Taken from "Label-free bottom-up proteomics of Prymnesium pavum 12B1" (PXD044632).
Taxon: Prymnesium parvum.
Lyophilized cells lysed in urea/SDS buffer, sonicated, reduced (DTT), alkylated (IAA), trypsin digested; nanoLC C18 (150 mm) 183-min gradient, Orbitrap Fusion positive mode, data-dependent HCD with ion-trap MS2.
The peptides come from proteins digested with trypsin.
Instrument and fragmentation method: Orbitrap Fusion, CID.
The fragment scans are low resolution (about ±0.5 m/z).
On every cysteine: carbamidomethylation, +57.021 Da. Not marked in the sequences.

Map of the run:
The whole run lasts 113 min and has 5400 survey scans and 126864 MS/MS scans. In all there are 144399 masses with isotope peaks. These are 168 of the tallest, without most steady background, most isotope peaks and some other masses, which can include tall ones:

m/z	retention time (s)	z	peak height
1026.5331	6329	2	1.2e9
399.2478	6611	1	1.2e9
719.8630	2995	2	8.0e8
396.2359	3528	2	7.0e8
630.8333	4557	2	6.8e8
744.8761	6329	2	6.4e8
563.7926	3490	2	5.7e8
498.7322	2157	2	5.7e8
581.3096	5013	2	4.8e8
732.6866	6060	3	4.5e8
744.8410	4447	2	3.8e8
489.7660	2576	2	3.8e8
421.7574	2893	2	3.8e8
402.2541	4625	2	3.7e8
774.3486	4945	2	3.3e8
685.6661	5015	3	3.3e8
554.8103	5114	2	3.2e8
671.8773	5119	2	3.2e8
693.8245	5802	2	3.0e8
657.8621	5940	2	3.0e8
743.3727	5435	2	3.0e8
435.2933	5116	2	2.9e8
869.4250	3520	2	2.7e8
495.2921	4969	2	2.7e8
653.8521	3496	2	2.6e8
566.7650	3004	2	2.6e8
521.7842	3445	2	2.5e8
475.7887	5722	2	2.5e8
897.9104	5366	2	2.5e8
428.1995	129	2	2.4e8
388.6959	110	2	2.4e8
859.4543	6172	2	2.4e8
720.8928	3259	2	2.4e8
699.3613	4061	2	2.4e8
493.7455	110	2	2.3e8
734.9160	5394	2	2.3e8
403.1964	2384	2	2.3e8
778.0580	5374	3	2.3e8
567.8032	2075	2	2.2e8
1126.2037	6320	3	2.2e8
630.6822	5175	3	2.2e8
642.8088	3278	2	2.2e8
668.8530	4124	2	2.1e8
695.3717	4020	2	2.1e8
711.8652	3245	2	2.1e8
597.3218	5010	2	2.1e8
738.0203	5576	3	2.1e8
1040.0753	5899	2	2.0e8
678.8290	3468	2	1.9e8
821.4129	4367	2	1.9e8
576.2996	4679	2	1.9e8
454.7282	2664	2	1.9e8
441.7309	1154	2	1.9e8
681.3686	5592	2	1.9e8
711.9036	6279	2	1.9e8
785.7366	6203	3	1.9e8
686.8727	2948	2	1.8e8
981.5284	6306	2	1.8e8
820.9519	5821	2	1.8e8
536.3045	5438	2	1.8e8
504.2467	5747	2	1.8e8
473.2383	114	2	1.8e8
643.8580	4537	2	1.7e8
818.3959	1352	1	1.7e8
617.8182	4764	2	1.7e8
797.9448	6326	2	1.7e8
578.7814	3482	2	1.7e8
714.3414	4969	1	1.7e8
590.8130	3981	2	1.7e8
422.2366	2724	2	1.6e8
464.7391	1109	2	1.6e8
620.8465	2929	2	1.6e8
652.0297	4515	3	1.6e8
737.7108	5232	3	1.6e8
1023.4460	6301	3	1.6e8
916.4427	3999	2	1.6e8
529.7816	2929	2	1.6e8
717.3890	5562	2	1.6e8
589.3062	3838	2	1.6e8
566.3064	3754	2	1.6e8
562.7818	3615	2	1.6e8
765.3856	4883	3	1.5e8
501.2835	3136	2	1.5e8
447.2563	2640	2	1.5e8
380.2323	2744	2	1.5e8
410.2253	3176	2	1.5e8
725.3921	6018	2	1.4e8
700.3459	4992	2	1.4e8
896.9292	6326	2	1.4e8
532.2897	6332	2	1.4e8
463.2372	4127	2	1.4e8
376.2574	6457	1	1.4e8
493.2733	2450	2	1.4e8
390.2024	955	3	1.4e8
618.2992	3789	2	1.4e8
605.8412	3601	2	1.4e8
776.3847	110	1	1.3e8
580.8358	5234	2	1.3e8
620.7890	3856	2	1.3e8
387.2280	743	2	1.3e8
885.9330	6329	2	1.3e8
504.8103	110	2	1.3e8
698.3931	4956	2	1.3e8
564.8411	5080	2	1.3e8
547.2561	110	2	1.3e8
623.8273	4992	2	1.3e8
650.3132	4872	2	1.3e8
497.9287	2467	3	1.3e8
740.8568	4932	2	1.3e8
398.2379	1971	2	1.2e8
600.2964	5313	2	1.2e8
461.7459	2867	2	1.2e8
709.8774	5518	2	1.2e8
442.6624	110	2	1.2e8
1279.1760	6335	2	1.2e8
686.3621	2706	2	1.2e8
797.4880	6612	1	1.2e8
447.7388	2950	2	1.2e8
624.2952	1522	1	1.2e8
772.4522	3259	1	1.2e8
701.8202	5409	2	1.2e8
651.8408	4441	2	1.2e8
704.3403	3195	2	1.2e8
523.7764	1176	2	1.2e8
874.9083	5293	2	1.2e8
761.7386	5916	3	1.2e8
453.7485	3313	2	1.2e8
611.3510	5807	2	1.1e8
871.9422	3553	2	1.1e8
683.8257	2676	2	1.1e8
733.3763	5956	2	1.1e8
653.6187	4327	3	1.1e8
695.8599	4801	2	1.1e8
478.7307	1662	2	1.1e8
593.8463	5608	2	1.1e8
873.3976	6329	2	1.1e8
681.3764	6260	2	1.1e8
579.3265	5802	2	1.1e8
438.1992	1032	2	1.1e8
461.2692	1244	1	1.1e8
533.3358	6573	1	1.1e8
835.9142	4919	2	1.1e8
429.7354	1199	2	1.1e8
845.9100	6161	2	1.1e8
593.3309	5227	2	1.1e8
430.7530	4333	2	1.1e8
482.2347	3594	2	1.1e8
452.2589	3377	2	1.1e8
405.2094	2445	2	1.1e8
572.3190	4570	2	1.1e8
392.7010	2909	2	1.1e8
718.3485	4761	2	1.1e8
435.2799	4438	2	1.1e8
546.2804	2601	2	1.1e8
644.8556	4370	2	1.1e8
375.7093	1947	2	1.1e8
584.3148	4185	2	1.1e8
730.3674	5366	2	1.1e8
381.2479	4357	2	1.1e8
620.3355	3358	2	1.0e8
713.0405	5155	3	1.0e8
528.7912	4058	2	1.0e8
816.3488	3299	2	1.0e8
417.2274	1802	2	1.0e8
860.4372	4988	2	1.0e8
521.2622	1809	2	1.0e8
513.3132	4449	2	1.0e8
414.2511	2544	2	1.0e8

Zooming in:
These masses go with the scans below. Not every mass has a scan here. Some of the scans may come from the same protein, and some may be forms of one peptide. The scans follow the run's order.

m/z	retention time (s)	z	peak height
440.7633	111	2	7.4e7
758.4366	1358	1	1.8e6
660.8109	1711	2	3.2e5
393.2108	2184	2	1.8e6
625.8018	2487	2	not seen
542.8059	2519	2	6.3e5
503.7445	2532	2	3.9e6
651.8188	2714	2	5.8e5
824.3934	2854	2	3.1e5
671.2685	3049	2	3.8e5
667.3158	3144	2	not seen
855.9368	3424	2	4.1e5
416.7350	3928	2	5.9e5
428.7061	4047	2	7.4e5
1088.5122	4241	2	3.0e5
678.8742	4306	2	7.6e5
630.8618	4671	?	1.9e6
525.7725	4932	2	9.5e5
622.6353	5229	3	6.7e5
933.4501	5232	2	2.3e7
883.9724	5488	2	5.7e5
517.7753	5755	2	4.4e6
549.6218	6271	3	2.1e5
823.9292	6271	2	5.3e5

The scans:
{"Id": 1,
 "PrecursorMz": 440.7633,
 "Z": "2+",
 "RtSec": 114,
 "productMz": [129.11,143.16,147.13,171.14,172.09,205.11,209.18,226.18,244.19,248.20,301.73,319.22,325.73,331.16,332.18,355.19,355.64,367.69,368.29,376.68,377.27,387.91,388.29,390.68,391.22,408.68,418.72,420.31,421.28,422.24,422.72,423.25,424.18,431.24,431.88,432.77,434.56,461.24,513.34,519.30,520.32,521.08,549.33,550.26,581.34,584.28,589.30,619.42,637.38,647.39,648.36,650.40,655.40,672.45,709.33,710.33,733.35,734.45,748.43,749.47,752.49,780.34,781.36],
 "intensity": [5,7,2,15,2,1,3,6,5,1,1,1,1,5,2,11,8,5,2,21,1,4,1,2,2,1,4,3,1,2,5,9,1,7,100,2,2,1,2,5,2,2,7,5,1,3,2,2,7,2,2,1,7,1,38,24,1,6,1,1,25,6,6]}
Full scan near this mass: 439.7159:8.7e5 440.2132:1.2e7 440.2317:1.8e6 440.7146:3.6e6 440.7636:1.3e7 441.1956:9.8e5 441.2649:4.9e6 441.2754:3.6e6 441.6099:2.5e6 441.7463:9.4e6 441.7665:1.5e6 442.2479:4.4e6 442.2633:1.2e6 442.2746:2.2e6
Peptide matches:
1) KPAAAPTPK | 99%
Source protein: Phospholipase B-like (AB1Y20_006111, A0AB34J2B5)
Fragment assignments: 129.11 is y1-H2O+; 209.18 is b2-NH3+; 244.19 is y2+; 376.68 is y8++; 422.24 is b5-NH3+; 431.88 is prec-H2O++; 519.30 is b6-NH3+; 520.32 is b6-NH3+ 13C; 584.28 is y6+; 655.40 is y7+; 752.49 is y8+

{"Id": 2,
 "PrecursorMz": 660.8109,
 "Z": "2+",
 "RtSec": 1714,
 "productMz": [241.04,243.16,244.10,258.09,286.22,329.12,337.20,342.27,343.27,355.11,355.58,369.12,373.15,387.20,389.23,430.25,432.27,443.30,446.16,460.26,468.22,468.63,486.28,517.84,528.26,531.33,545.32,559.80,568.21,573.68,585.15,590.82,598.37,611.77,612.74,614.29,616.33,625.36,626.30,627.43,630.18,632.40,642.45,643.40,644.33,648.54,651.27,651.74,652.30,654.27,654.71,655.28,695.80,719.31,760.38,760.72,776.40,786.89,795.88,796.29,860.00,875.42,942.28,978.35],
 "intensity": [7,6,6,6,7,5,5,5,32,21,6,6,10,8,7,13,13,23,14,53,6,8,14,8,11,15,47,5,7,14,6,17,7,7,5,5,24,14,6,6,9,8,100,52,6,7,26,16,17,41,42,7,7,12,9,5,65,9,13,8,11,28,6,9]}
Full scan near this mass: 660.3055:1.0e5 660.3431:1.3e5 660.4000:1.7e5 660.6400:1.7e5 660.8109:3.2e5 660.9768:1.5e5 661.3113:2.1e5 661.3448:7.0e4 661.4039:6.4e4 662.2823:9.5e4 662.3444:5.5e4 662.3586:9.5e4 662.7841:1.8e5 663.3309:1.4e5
Peptide matches:
1) MANEVGSTTSPAR | 99%
Source protein: Bicarbonate transporter-like transmembrane domain-containing protein (AB1Y20_017310, A0AB34JKX1)
Fragment assignments: 343.27 is y3+; 430.25 is y4+; 446.16 is b4+; 528.26 is b5-NH3+; 531.33 is y5+; 545.32 is b5+; 559.80 is y11++; 585.15 is b6-NH3+; 614.29 is y6-H2O+; 632.40 is y6+; 651.74 is prec-H2O++; 719.31 is y7+; 776.40 is y8+; 875.42 is y9+; 978.35 is b10+

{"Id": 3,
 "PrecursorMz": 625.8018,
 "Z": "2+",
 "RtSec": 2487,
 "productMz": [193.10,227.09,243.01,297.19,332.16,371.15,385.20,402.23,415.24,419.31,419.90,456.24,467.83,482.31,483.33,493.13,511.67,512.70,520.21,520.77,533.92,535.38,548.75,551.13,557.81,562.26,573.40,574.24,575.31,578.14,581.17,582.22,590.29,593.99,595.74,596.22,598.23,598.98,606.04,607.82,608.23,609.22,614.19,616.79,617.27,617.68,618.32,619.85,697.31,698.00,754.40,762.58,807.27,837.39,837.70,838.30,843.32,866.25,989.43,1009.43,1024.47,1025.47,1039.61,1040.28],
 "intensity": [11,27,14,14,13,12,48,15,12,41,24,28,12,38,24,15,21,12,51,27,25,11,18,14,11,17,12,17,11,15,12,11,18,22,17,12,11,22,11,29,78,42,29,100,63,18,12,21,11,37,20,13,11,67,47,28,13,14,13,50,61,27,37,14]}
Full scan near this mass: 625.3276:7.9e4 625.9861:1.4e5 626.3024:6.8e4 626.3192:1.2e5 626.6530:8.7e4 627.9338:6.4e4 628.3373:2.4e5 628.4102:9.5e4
Peptide matches: unknown

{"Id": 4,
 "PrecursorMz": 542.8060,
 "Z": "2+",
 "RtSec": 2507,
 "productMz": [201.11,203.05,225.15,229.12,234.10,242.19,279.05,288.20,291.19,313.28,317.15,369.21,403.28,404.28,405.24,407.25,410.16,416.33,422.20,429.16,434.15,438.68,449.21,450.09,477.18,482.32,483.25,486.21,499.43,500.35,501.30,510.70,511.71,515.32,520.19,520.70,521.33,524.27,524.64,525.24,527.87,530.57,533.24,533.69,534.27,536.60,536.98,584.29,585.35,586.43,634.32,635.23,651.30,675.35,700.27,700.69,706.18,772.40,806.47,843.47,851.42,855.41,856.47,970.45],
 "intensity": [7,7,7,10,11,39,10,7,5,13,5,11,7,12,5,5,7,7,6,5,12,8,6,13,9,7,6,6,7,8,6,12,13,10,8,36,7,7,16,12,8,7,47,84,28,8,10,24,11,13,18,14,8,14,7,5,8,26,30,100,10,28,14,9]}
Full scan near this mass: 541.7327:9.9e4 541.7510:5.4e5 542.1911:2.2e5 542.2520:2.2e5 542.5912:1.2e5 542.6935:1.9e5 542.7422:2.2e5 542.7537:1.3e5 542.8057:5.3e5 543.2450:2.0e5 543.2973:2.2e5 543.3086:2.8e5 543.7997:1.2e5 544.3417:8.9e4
Peptide matches:
1) LQAGEAQVIR | 99%
Source protein: Uncharacterized protein (AB1Y20_019621, A0AB34JUZ3)
Fragment assignments: 225.15 is b2-NH3+; 242.19 is b2+; 288.20 is y2+; 313.28 is b3+; 369.21 is y3-H2O+; 482.32 is b5-NH3+; 499.43 is b5+; 515.32 is y4+; 533.69 is prec-H2O++; 586.43 is y5+; 772.40 is y7+; 843.47 is y8+

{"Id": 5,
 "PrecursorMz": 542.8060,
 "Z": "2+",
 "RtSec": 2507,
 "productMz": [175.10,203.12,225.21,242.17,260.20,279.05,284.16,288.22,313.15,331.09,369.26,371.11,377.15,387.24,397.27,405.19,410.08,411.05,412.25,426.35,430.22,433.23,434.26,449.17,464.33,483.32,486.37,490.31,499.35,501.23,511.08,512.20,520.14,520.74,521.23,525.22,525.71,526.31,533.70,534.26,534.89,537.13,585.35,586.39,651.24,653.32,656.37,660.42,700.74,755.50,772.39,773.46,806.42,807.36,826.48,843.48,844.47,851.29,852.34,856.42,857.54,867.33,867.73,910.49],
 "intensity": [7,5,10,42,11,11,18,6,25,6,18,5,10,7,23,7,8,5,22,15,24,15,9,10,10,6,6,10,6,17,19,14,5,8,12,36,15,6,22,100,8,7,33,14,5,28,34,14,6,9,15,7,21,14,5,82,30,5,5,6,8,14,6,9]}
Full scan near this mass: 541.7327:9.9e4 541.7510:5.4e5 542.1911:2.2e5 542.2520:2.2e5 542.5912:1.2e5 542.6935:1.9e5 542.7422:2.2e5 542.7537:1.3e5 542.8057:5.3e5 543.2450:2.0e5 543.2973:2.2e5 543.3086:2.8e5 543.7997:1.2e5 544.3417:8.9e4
Same precursor as scan 4 and at about the same time. Shared peaks include scan 4's b2+, b3+, b5+, y2+, y7+ and y8+.
Peptide matches:
1) LQAGEAQVIR | 99%
Source protein: Uncharacterized protein (AB1Y20_019621, A0AB34JUZ3)
Fragment assignments: 175.10 is y1+; 225.21 is b2-NH3+; 242.17 is b2+; 288.22 is y2+; 313.15 is b3+; 369.26 is y3-H2O+; 387.24 is y3+; 486.37 is y9++; 499.35 is b5+; 534.26 is prec-H2O++; 755.50 is y7-NH3+; 772.39 is y7+; 773.46 is y7+ 13C; 826.48 is y8-NH3+; 843.48 is y8+; 844.47 is y8+ 13C; 910.49 is b9+

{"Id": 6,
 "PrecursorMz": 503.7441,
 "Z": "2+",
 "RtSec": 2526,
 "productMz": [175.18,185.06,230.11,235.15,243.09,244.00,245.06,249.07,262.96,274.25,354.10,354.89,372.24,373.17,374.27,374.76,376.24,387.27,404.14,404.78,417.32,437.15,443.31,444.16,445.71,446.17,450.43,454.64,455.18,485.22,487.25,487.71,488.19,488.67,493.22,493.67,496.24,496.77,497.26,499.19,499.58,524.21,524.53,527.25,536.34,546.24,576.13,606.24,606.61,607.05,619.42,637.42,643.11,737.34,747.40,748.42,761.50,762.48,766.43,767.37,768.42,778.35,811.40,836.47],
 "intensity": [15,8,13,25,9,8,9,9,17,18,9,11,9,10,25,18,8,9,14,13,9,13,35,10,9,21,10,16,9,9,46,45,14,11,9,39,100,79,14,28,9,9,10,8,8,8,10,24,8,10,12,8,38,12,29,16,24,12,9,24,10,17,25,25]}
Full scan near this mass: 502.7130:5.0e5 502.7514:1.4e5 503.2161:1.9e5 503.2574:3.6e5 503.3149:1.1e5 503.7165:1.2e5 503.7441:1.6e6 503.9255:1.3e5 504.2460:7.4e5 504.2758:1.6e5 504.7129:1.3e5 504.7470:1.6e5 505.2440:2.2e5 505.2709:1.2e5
Peptide matches: unassigned

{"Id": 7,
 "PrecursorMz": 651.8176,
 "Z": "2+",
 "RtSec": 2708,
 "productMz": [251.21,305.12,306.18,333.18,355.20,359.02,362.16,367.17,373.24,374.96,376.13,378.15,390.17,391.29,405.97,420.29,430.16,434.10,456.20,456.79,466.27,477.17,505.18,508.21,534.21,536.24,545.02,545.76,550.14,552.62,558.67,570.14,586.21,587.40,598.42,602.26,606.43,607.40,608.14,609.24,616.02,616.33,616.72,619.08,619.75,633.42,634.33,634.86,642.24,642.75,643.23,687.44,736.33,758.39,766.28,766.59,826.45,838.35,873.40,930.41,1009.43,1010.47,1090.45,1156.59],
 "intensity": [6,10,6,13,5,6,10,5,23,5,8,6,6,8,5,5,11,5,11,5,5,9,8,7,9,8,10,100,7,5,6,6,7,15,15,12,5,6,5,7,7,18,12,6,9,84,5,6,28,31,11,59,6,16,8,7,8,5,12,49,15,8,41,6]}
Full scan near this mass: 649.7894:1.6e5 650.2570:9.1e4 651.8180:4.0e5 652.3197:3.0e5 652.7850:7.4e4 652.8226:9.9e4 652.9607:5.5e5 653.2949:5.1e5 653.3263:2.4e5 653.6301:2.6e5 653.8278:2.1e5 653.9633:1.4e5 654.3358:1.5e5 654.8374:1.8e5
Peptide matches:
1) VLCGDAPLDSQK | 99%
Source protein: Tyrosine specific protein phosphatases domain-containing protein (AB1Y20_017587, A0AB34JM10)
Fragment assignments: 355.20 is b3-H2O+; 362.16 is y3+; 373.24 is b3+; 430.16 is b4+; 477.17 is y4+; 545.76 is y10++; 602.26 is y11++; 616.33 is b6+; 642.75 is prec-H2O++; 687.44 is y6+; 758.39 is y7+; 826.45 is b8+; 873.40 is y8+; 930.41 is y9+; 1090.45 is y10+; 1156.59 is b11+

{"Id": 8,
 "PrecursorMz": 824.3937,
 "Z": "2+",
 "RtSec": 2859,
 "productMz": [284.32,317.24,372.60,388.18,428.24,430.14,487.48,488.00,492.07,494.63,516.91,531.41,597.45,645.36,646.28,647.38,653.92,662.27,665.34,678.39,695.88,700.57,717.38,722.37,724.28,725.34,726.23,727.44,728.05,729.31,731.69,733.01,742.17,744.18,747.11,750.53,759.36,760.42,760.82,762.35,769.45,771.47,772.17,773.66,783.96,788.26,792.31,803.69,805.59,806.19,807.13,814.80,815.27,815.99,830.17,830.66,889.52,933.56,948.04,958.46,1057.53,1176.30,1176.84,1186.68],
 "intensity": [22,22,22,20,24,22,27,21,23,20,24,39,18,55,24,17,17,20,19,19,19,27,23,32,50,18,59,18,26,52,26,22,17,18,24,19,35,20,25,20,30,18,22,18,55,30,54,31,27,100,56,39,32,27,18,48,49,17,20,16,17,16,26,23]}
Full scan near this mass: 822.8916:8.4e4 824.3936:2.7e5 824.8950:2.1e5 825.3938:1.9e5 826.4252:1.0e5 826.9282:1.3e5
Peptide matches:
1) SLTCGGGNAANSAVAAAR | 99%
Source protein: Carbohydrate kinase PfkB domain-containing protein (AB1Y20_010671, A0AB34IQC9)
Fragment assignments: 284.32 is b3-H2O+; 317.24 is y3+; 388.18 is y4+; 487.48 is y5+; 645.36 is y7+; 646.28 is y7+ 13C; 729.31 is b8-H2O+; 759.36 is y8+; 760.42 is y8+ 13C; 815.27 is prec-H2O++; 830.66 is y9+; 889.52 is b10+; 1186.68 is y14+

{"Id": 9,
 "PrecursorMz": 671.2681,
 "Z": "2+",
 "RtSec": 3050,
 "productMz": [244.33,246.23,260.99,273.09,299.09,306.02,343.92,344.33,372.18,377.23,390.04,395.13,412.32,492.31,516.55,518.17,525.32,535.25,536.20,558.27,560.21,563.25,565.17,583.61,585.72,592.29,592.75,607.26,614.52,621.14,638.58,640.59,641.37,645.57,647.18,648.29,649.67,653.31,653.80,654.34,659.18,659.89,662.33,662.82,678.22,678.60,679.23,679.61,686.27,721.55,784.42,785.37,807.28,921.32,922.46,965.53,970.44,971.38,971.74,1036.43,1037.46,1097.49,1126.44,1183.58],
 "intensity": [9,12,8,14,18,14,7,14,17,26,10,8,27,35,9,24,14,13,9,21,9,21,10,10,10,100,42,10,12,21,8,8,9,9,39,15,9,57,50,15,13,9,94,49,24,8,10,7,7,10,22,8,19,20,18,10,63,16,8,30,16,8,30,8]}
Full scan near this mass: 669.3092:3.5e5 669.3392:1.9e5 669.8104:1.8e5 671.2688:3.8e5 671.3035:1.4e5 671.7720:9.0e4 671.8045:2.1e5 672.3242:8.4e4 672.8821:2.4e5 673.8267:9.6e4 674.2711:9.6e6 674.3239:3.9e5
Peptide matches:
1) SAFDNEDADMAR | 99%
Source protein: Solute carrier family 40 protein (AB1Y20_003924, A0AB34J8D5)
Fragment assignments: 246.23 is y2+; 306.02 is b3+; 377.23 is y3+; 395.13 is y7-H2O++; 492.31 is y4+; 518.17 is b5-NH3+; 535.25 is b5+; 563.25 is y5+; 592.29 is y10++; 647.18 is b6-NH3+; 648.29 is b6-NH3+ 13C; 662.33 is prec-H2O++; 678.22 is y6+; 807.28 is y7+; 921.32 is y8+; 1036.43 is y9+; 1037.46 is y9+ 13C; 1183.58 is y10+

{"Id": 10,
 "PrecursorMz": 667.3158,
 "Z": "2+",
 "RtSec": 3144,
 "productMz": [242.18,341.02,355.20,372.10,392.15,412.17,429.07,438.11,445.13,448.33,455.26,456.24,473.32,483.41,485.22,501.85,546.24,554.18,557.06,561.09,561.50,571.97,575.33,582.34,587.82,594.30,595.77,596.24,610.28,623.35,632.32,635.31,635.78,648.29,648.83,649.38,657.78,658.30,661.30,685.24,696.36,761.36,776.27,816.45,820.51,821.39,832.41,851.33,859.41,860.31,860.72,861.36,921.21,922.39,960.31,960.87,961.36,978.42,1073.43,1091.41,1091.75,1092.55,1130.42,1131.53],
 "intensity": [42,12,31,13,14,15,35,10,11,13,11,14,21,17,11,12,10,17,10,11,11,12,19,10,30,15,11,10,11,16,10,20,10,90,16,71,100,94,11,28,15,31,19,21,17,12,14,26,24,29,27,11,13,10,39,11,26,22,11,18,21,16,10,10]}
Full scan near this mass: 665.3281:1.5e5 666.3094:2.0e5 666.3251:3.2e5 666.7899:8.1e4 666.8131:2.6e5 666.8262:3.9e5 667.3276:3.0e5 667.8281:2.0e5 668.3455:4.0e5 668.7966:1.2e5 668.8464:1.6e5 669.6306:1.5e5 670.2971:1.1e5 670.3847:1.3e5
Peptide matches:
1) AAGGDEAISLDDAK picked at isotope +1 | 99%
Source protein: Carbohydrate kinase PfkB domain-containing protein (AB1Y20_010671, A0AB34IQC9)
Fragment assignments: 372.10 is b5+; 448.33 is y4+; 554.18 is b7-H2O+; 561.09 is y5+; 595.77 is y12++; 648.29 is y6+; 657.78 is prec-H2O++; 685.24 is b8+; 761.36 is y7+; 832.41 is y8+

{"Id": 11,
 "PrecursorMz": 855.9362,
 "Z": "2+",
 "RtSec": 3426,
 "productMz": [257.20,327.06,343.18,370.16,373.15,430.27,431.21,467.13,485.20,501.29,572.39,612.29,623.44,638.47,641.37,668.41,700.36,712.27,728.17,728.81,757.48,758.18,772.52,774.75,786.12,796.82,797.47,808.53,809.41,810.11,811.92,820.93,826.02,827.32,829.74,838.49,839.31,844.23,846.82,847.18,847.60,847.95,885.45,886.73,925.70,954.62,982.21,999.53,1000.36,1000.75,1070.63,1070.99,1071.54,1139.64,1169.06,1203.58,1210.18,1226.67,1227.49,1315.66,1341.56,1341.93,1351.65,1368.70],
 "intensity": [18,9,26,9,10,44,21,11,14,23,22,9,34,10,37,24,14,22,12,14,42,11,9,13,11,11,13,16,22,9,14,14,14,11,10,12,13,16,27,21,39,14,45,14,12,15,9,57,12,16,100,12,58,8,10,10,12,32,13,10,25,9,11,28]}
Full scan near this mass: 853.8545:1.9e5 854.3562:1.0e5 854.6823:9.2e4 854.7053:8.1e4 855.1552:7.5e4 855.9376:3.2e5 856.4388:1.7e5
Peptide matches:
1) GQALDGVANGAGGAAASPVK | 99%
Source protein: Ubiquitin-like domain-containing protein (AB1Y20_010849, A0AB34IT94)
Fragment assignments: 257.20 is b3+; 343.18 is y3+; 370.16 is b4+; 430.27 is y4+; 485.20 is b5+; 501.29 is y5+; 572.39 is y6+; 623.44 is b7-H2O+; 641.37 is b7+; 700.36 is y8+; 712.27 is b8+; 728.17 is y17++; 757.48 is y9+; 809.41 is b9-NH3+; 846.82 is prec-H2O++; 885.45 is y11+; 954.62 is b11+; 999.53 is y12+; 1000.36 is y12+ 13C; 1070.63 is y13+; 1139.64 is b14+; 1226.67 is y15+; 1227.49 is y15+ 13C; 1341.56 is y16+; 1351.65 is b17-NH3+; 1368.70 is b17+

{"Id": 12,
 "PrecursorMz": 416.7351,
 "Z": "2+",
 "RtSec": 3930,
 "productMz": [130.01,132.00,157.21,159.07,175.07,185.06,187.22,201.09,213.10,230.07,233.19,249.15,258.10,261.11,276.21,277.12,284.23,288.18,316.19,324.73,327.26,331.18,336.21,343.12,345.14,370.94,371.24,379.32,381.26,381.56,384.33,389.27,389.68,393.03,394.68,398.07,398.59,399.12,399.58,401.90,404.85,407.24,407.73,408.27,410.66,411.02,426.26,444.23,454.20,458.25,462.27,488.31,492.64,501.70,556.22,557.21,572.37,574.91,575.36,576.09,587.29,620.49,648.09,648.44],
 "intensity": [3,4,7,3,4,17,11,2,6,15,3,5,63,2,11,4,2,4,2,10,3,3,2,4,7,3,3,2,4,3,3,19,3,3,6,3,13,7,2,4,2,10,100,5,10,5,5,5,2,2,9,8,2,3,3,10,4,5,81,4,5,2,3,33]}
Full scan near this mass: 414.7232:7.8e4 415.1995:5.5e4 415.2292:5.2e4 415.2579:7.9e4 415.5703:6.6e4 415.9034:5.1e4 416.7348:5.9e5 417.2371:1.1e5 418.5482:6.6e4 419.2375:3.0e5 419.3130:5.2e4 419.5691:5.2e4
Peptide matches:
1) AWSVLTR | 99%
Source protein: Bicarbonate transporter-like transmembrane domain-containing protein (AB1Y20_017310, A0AB34JKX1)
Fragment assignments: 159.07 is imm(W); 175.07 is y1+; 230.07 is a2+; 258.10 is b2+; 276.21 is y2+; 345.14 is b3+; 371.24 is y3-H2O+; 389.27 is y3+; 407.73 is prec-H2O++; 426.26 is b4-H2O+; 444.23 is b4+; 488.31 is y4+; 557.21 is b5+; 575.36 is y5+

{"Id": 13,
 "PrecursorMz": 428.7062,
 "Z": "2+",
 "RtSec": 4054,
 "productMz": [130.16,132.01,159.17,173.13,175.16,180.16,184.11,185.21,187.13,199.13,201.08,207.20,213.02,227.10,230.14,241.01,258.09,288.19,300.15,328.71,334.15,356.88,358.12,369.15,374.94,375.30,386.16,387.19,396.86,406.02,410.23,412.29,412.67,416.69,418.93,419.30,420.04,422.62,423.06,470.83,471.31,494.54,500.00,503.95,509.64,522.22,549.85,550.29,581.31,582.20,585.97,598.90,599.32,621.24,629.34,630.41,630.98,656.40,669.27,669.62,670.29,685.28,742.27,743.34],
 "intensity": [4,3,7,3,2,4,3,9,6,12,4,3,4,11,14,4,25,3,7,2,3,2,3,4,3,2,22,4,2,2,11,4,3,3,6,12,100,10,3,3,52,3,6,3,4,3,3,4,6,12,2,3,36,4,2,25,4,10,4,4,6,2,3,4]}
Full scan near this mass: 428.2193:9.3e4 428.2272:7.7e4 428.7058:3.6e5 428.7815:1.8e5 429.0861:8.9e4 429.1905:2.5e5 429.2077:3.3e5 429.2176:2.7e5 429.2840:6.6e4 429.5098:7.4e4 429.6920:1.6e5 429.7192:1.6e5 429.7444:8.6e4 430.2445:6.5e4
Peptide matches: unidentified

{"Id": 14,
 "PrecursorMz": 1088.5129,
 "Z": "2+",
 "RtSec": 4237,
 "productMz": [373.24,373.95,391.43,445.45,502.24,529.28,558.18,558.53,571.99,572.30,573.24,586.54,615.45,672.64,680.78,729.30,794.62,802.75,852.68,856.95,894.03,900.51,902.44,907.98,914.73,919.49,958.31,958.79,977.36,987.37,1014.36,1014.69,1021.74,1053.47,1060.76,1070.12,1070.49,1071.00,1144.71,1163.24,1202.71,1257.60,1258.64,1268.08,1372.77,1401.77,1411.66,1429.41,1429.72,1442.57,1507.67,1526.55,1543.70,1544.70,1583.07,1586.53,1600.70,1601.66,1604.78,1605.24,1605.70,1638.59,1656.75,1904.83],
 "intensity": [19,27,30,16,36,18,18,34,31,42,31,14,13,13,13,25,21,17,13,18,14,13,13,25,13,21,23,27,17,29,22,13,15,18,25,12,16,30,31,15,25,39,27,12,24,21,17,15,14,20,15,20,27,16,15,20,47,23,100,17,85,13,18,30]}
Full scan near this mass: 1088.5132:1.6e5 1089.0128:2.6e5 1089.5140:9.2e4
Peptide matches:
1) FITTIGGGGDGGEGGGGGGVAETPR | 99%
Source protein: Uncharacterized protein (AB1Y20_019621, A0AB34JUZ3)
Fragment assignments: 373.24 is y3+; 502.24 is y4+; 572.30 is y13++; 615.45 is b6-H2O+; 729.30 is y7+ or b8-H2O+; 900.51 is y10+; 907.98 is y22++; 919.49 is b10+; 958.31 is b11-H2O+ or y23++; 1014.36 is y12+; 1257.60 is y15+; 1258.64 is y15+ 13C; 1411.66 is y17-H2O+; 1429.72 is y17+ or b18-H2O+; 1543.70 is y19+; 1544.70 is y19+ 13C; 1600.70 is y20+; 1601.66 is y20+ 13C; 1656.75 is b21-H2O+; 1904.83 is b23+

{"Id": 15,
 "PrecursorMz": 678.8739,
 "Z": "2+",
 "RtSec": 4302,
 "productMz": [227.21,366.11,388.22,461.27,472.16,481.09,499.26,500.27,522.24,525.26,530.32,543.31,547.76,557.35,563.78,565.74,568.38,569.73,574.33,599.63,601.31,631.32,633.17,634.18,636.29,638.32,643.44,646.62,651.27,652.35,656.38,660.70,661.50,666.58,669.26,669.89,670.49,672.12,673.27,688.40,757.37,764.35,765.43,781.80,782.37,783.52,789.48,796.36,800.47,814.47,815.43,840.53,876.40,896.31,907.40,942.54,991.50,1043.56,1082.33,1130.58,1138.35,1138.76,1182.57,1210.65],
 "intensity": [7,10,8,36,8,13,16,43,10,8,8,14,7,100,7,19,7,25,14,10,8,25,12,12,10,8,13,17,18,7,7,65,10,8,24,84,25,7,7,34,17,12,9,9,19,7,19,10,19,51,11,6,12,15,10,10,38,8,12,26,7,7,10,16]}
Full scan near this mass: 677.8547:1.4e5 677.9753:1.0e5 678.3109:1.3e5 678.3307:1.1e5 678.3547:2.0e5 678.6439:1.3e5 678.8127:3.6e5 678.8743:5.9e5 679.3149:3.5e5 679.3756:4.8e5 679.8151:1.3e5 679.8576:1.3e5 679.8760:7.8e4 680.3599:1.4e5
Peptide matches:
1) LLSTQGSIGPLDR | 99%
Source protein: Tyrosine specific protein phosphatases domain-containing protein (AB1Y20_017587, A0AB34JM10)
Fragment assignments: 227.21 is b2+; 500.27 is y4+; 522.24 is y10++; 525.26 is b5-H2O+; 543.31 is b5+; 557.35 is y5+; 565.74 is y11++; 669.89 is prec-H2O++; 757.37 is y7+; 782.37 is b8-H2O+; 800.47 is b8+; 814.47 is y8+; 815.43 is y8+ 13C; 840.53 is b9-NH3+; 942.54 is y9+; 1043.56 is y10+; 1130.58 is y11+; 1182.57 is b12+

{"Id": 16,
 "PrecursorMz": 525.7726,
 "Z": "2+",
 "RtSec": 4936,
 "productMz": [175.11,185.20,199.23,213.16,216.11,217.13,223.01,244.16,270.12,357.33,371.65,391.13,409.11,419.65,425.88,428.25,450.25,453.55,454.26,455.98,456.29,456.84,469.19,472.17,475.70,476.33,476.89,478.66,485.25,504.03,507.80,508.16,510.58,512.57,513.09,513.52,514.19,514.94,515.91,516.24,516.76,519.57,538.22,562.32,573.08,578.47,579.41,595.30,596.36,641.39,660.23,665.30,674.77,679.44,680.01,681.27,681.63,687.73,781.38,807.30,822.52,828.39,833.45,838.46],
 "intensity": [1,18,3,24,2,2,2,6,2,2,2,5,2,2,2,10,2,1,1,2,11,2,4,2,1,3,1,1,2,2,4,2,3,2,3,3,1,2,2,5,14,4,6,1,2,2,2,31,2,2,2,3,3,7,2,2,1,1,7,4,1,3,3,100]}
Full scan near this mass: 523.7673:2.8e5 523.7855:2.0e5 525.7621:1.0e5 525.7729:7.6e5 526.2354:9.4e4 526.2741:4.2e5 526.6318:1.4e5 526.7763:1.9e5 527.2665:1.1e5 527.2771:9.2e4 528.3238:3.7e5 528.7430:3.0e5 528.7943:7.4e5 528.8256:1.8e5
Peptide matches:
1) LVGWGFM(+15.99)PK | 99%
Source protein: Phospholipase B-like (AB1Y20_006111, A0AB34J2B5)
Fragment assignments: 185.20 is a2+; 213.16 is b2+; 244.16 is y2+; 270.12 is b3+; 428.25 is a4+; 456.29 is b4+; 469.19 is y8++; 485.25 is a5+; 516.76 is prec-H2O++; 538.22 is y4+; 595.30 is y5+; 596.36 is y5+ 13C; 660.23 is b6+; 781.38 is y6+; 807.30 is b7+; 838.46 is y7+

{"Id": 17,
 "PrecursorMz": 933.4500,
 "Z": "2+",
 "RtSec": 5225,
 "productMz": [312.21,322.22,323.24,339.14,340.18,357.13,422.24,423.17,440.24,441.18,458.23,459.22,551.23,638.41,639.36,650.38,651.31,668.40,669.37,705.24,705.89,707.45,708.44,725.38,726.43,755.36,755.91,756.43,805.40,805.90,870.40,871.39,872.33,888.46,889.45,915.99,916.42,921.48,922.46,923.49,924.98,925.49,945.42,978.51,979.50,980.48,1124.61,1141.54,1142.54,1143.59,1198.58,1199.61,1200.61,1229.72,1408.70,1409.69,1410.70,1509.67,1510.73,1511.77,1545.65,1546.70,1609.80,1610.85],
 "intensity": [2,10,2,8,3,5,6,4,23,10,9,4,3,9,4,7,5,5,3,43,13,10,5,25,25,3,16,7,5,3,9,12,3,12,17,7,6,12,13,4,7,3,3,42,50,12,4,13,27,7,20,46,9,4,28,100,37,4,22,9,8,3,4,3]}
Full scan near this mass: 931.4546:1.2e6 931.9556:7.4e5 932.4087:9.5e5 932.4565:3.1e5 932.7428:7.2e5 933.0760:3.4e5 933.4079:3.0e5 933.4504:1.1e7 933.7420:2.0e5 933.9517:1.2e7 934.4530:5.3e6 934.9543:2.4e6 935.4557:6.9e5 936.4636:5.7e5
Peptide matches:
1) EQVTPLGYGPVSSNDFR | 99%
Source protein: Uncharacterized protein (AB1Y20_017480, A0AB34JMS8)
Fragment assignments: 322.22 is y2+; 339.14 is b3-H2O+; 357.13 is b3+; 440.24 is b4-H2O+; 458.23 is b4+; 459.22 is b4+ 13C; 551.23 is y4+; 638.41 is y5+; 639.36 is y5+ 13C; 650.38 is b6-H2O+; 668.40 is b6+; 705.24 is y13++; 707.45 is b7-H2O+; 725.38 is y6+ or b7+; 755.36 is y14++; 870.40 is b8-H2O+; 871.39 is b8-NH3+; 872.33 is b8-NH3+ 13C; 888.46 is b8+; 921.48 is y8+; 945.42 is b9+; 978.51 is y9+; 1141.54 is y10+; 1198.58 is y11+; 1408.70 is y13+; 1509.67 is y14+

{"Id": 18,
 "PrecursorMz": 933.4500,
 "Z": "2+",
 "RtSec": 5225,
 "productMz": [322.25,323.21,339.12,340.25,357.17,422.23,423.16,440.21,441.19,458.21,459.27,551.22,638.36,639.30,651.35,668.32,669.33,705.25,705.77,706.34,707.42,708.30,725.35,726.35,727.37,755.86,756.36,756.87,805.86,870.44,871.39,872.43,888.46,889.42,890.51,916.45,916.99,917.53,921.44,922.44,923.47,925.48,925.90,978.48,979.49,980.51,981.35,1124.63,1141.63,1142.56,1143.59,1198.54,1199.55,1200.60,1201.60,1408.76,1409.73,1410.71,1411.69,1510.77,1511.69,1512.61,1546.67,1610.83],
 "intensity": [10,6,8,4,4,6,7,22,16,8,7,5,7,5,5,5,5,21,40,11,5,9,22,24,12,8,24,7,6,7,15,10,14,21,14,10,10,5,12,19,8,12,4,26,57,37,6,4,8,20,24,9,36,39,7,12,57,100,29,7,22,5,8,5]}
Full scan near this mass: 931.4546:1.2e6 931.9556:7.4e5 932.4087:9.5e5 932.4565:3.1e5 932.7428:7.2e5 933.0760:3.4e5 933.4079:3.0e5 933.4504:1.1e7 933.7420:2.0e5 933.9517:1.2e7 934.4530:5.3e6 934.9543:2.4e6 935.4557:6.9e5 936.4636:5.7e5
Same precursor as scan 17 and at about the same time. Recurring here: scan 17's b8+, y2+, y4+, y5+, y8+, y9+, y11+ and y13+.
Peptide matches:
1) EQVTPLGYGPVSSNDFR | 99%
Source protein: Uncharacterized protein (AB1Y20_017480, A0AB34JMS8)
Fragment assignments: 322.25 is y2+; 339.12 is b3-H2O+; 357.17 is b3+; 440.21 is b4-H2O+; 458.21 is b4+; 551.22 is y4+; 638.36 is y5+; 651.35 is b6-NH3+; 668.32 is b6+; 708.30 is y6-NH3+ or b7-NH3+; 725.35 is y6+ or b7+; 755.86 is y14++; 870.44 is b8-H2O+; 871.39 is b8-NH3+; 872.43 is b8-NH3+ 13C; 888.46 is b8+; 921.44 is y8+; 978.48 is y9+; 1141.63 is b11+ or y10+; 1198.54 is y11+; 1200.60 is a12+; 1408.76 is y13+

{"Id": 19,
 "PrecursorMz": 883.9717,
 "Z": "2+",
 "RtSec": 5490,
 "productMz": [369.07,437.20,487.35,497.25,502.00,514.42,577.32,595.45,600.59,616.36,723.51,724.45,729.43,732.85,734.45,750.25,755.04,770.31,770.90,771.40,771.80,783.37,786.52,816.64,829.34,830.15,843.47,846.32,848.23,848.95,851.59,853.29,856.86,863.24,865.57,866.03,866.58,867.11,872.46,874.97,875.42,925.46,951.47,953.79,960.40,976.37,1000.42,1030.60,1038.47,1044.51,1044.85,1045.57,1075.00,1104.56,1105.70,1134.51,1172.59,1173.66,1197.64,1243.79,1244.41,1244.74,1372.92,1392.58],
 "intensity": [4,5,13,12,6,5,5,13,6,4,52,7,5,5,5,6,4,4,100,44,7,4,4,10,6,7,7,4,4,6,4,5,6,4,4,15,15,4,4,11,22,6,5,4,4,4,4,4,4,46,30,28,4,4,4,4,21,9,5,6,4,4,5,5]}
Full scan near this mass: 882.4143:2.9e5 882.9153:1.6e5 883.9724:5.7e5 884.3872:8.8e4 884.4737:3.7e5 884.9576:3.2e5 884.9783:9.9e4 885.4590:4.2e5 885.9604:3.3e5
Peptide matches:
1) ILPAEAQPMSLEALQR | 99%
Source protein: Transmembrane protein (AB1Y20_000458, A0AB34K867)
Fragment assignments: 487.35 is y4+; 577.32 is b6-H2O+; 595.45 is b6+; 616.36 is y5+; 723.51 is b7+; 724.45 is b7+ 13C; 729.43 is y6+; 770.90 is y14++; 816.64 is y7+; 874.97 is prec-H2O++; 951.47 is b9+; 1044.51 is y9+; 1172.59 is y10+; 1173.66 is y10+ 13C; 1243.79 is y11+; 1372.92 is y12+

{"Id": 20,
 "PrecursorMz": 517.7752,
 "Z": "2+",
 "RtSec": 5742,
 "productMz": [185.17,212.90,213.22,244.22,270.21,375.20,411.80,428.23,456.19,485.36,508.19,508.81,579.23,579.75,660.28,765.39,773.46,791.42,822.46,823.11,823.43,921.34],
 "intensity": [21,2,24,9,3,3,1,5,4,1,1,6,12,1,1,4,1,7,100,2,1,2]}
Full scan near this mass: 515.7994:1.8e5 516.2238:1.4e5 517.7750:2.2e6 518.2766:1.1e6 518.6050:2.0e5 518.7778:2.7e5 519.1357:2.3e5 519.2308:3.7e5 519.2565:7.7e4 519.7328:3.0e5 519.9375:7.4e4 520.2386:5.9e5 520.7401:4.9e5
Against scan 16, the neutral mass is about 15.99 Da lighter. The peaks in common include that scan's b2+, b3+, b4+, b6+ and y2+. Moved by the same mass: scan 16's b7+ to 791.42, y5+ to 579.23, y6+ to 765.39, y7+ to 822.46.
Peptide matches:
1) LVGWGFMPK | 99%
Source protein: Phospholipase B-like (AB1Y20_006111, A0AB34J2B5)
Fragment assignments: 185.17 is a2+; 213.22 is b2+; 244.22 is y2+; 270.21 is b3+; 375.20 is y3+; 428.23 is a4+; 456.19 is b4+; 508.81 is prec-H2O++; 579.23 is y5+; 660.28 is b6+; 765.39 is y6+; 773.46 is b7-H2O+; 791.42 is b7+; 822.46 is y7+; 921.34 is y8+

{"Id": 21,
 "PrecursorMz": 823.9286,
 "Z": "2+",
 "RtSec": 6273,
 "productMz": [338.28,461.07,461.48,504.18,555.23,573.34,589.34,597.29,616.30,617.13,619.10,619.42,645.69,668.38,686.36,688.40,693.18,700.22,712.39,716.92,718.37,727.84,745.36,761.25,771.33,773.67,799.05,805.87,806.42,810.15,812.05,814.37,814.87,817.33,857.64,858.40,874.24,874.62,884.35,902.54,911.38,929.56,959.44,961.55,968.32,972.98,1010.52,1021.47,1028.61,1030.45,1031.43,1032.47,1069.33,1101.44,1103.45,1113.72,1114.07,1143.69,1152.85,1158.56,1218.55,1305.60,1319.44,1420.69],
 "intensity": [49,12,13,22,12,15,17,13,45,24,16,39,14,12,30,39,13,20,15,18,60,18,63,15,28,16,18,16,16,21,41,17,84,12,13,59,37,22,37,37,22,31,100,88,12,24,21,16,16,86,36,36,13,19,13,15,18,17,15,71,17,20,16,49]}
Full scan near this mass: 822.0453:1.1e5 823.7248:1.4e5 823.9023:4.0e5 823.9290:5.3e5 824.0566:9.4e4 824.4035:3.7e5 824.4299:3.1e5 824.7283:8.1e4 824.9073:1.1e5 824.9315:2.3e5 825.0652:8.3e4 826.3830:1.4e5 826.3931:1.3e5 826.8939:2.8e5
Peptide matches:
1) ITLTDAASGVVDTIDR | 99%
Source protein: Ubiquitin-like domain-containing protein (AB1Y20_010849, A0AB34IT94)
Fragment assignments: 504.18 is y4+; 597.29 is b6-H2O+; 619.42 is y5+; 668.38 is b7-H2O+; 686.36 is b7+; 716.92 is y14++; 718.37 is y6+; 814.87 is prec-H2O++; 817.33 is y7+; 874.24 is y8+; 911.38 is b10-H2O+; 929.56 is b10+; 961.55 is y9+; 1010.52 is b11-H2O+; 1028.61 is b11+; 1103.45 is y11+; 1143.69 is b12+; 1218.55 is y12+; 1319.44 is y13+

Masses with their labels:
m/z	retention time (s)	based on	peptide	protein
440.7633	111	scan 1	KPAAAPTPK	Phospholipase B-like (A0AB34J2B5)
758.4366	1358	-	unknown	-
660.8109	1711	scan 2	MANEVGSTTSPAR	Bicarbonate transporter-like transmembrane domain-containing protein (A0AB34JKX1)
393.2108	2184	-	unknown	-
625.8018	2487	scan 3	unknown	-
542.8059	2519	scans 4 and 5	LQAGEAQVIR	Uncharacterized protein (A0AB34JUZ3)
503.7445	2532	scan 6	unknown	-
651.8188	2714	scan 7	VLCGDAPLDSQK	Tyrosine specific protein phosphatases domain-containing protein (A0AB34JM10)
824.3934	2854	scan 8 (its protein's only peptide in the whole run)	SLTCGGGNAANSAVAAAR	Carbohydrate kinase PfkB domain-containing protein (A0AB34IQC9) (rests on one peptide)
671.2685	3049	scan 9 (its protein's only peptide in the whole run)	SAFDNEDADMAR	Solute carrier family 40 protein (A0AB34J8D5) (rests on one peptide)
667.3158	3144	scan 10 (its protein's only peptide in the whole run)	AAGGDEAISLDDAK picked at isotope +1	Carbohydrate kinase PfkB domain-containing protein (A0AB34IQC9) (rests on one peptide)
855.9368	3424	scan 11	GQALDGVANGAGGAAASPVK	Ubiquitin-like domain-containing protein (A0AB34IT94)
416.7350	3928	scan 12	AWSVLTR	Bicarbonate transporter-like transmembrane domain-containing protein (A0AB34JKX1)
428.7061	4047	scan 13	unknown	-
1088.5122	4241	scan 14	FITTIGGGGDGGEGGGGGGVAETPR	Uncharacterized protein (A0AB34JUZ3)
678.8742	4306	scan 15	LLSTQGSIGPLDR	Tyrosine specific protein phosphatases domain-containing protein (A0AB34JM10)
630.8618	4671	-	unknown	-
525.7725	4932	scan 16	LVGWGFM(+15.99)PK	Phospholipase B-like (A0AB34J2B5)
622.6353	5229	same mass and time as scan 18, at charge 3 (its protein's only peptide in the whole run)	EQVTPLGYGPVSSNDFR	Uncharacterized protein (A0AB34JMS8) (rests on one peptide)
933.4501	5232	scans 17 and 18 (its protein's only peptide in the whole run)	EQVTPLGYGPVSSNDFR	Uncharacterized protein (A0AB34JMS8) (rests on one peptide)
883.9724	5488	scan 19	ILPAEAQPMSLEALQR	Transmembrane protein (A0AB34K867)
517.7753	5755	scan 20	LVGWGFMPK	Phospholipase B-like (A0AB34J2B5)
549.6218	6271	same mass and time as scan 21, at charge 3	ITLTDAASGVVDTIDR	Ubiquitin-like domain-containing protein (A0AB34IT94)
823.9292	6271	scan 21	ITLTDAASGVVDTIDR	Ubiquitin-like domain-containing protein (A0AB34IT94)

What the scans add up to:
- Scans 1, 16 and 20: 2 peptides of Phospholipase B-like (AB1Y20_006111, A0AB34J2B5). These scans cover residues 44-52 and 92-100 of its 114 residues.
- Scans 2 and 12: 2 peptides of Bicarbonate transporter-like transmembrane domain-containing protein (AB1Y20_017310, A0AB34JKX1). These scans cover residues 215-221 and 543-555 of its 569 residues.
- Scans 4, 5 and 14: 2 peptides of Uncharacterized protein (AB1Y20_019621, A0AB34JUZ3). These scans cover residues 369-393 and 468-477 of its 804 residues.
- Scans 7 and 15: 2 peptides of Tyrosine specific protein phosphatases domain-containing protein (AB1Y20_017587, A0AB34JM10). These scans cover residues 444-455 and 635-647 of its 665 residues.
- Scans 8 and 10: 2 peptides of Carbohydrate kinase PfkB domain-containing protein (AB1Y20_010671, A0AB34IQC9). These scans cover residues 233-246 and 388-405 of its 681 residues.
- Scans 11 and 21: 2 peptides of Ubiquitin-like domain-containing protein (AB1Y20_010849, A0AB34IT94). These scans cover residues 59-74 and 114-133 of its 199 residues.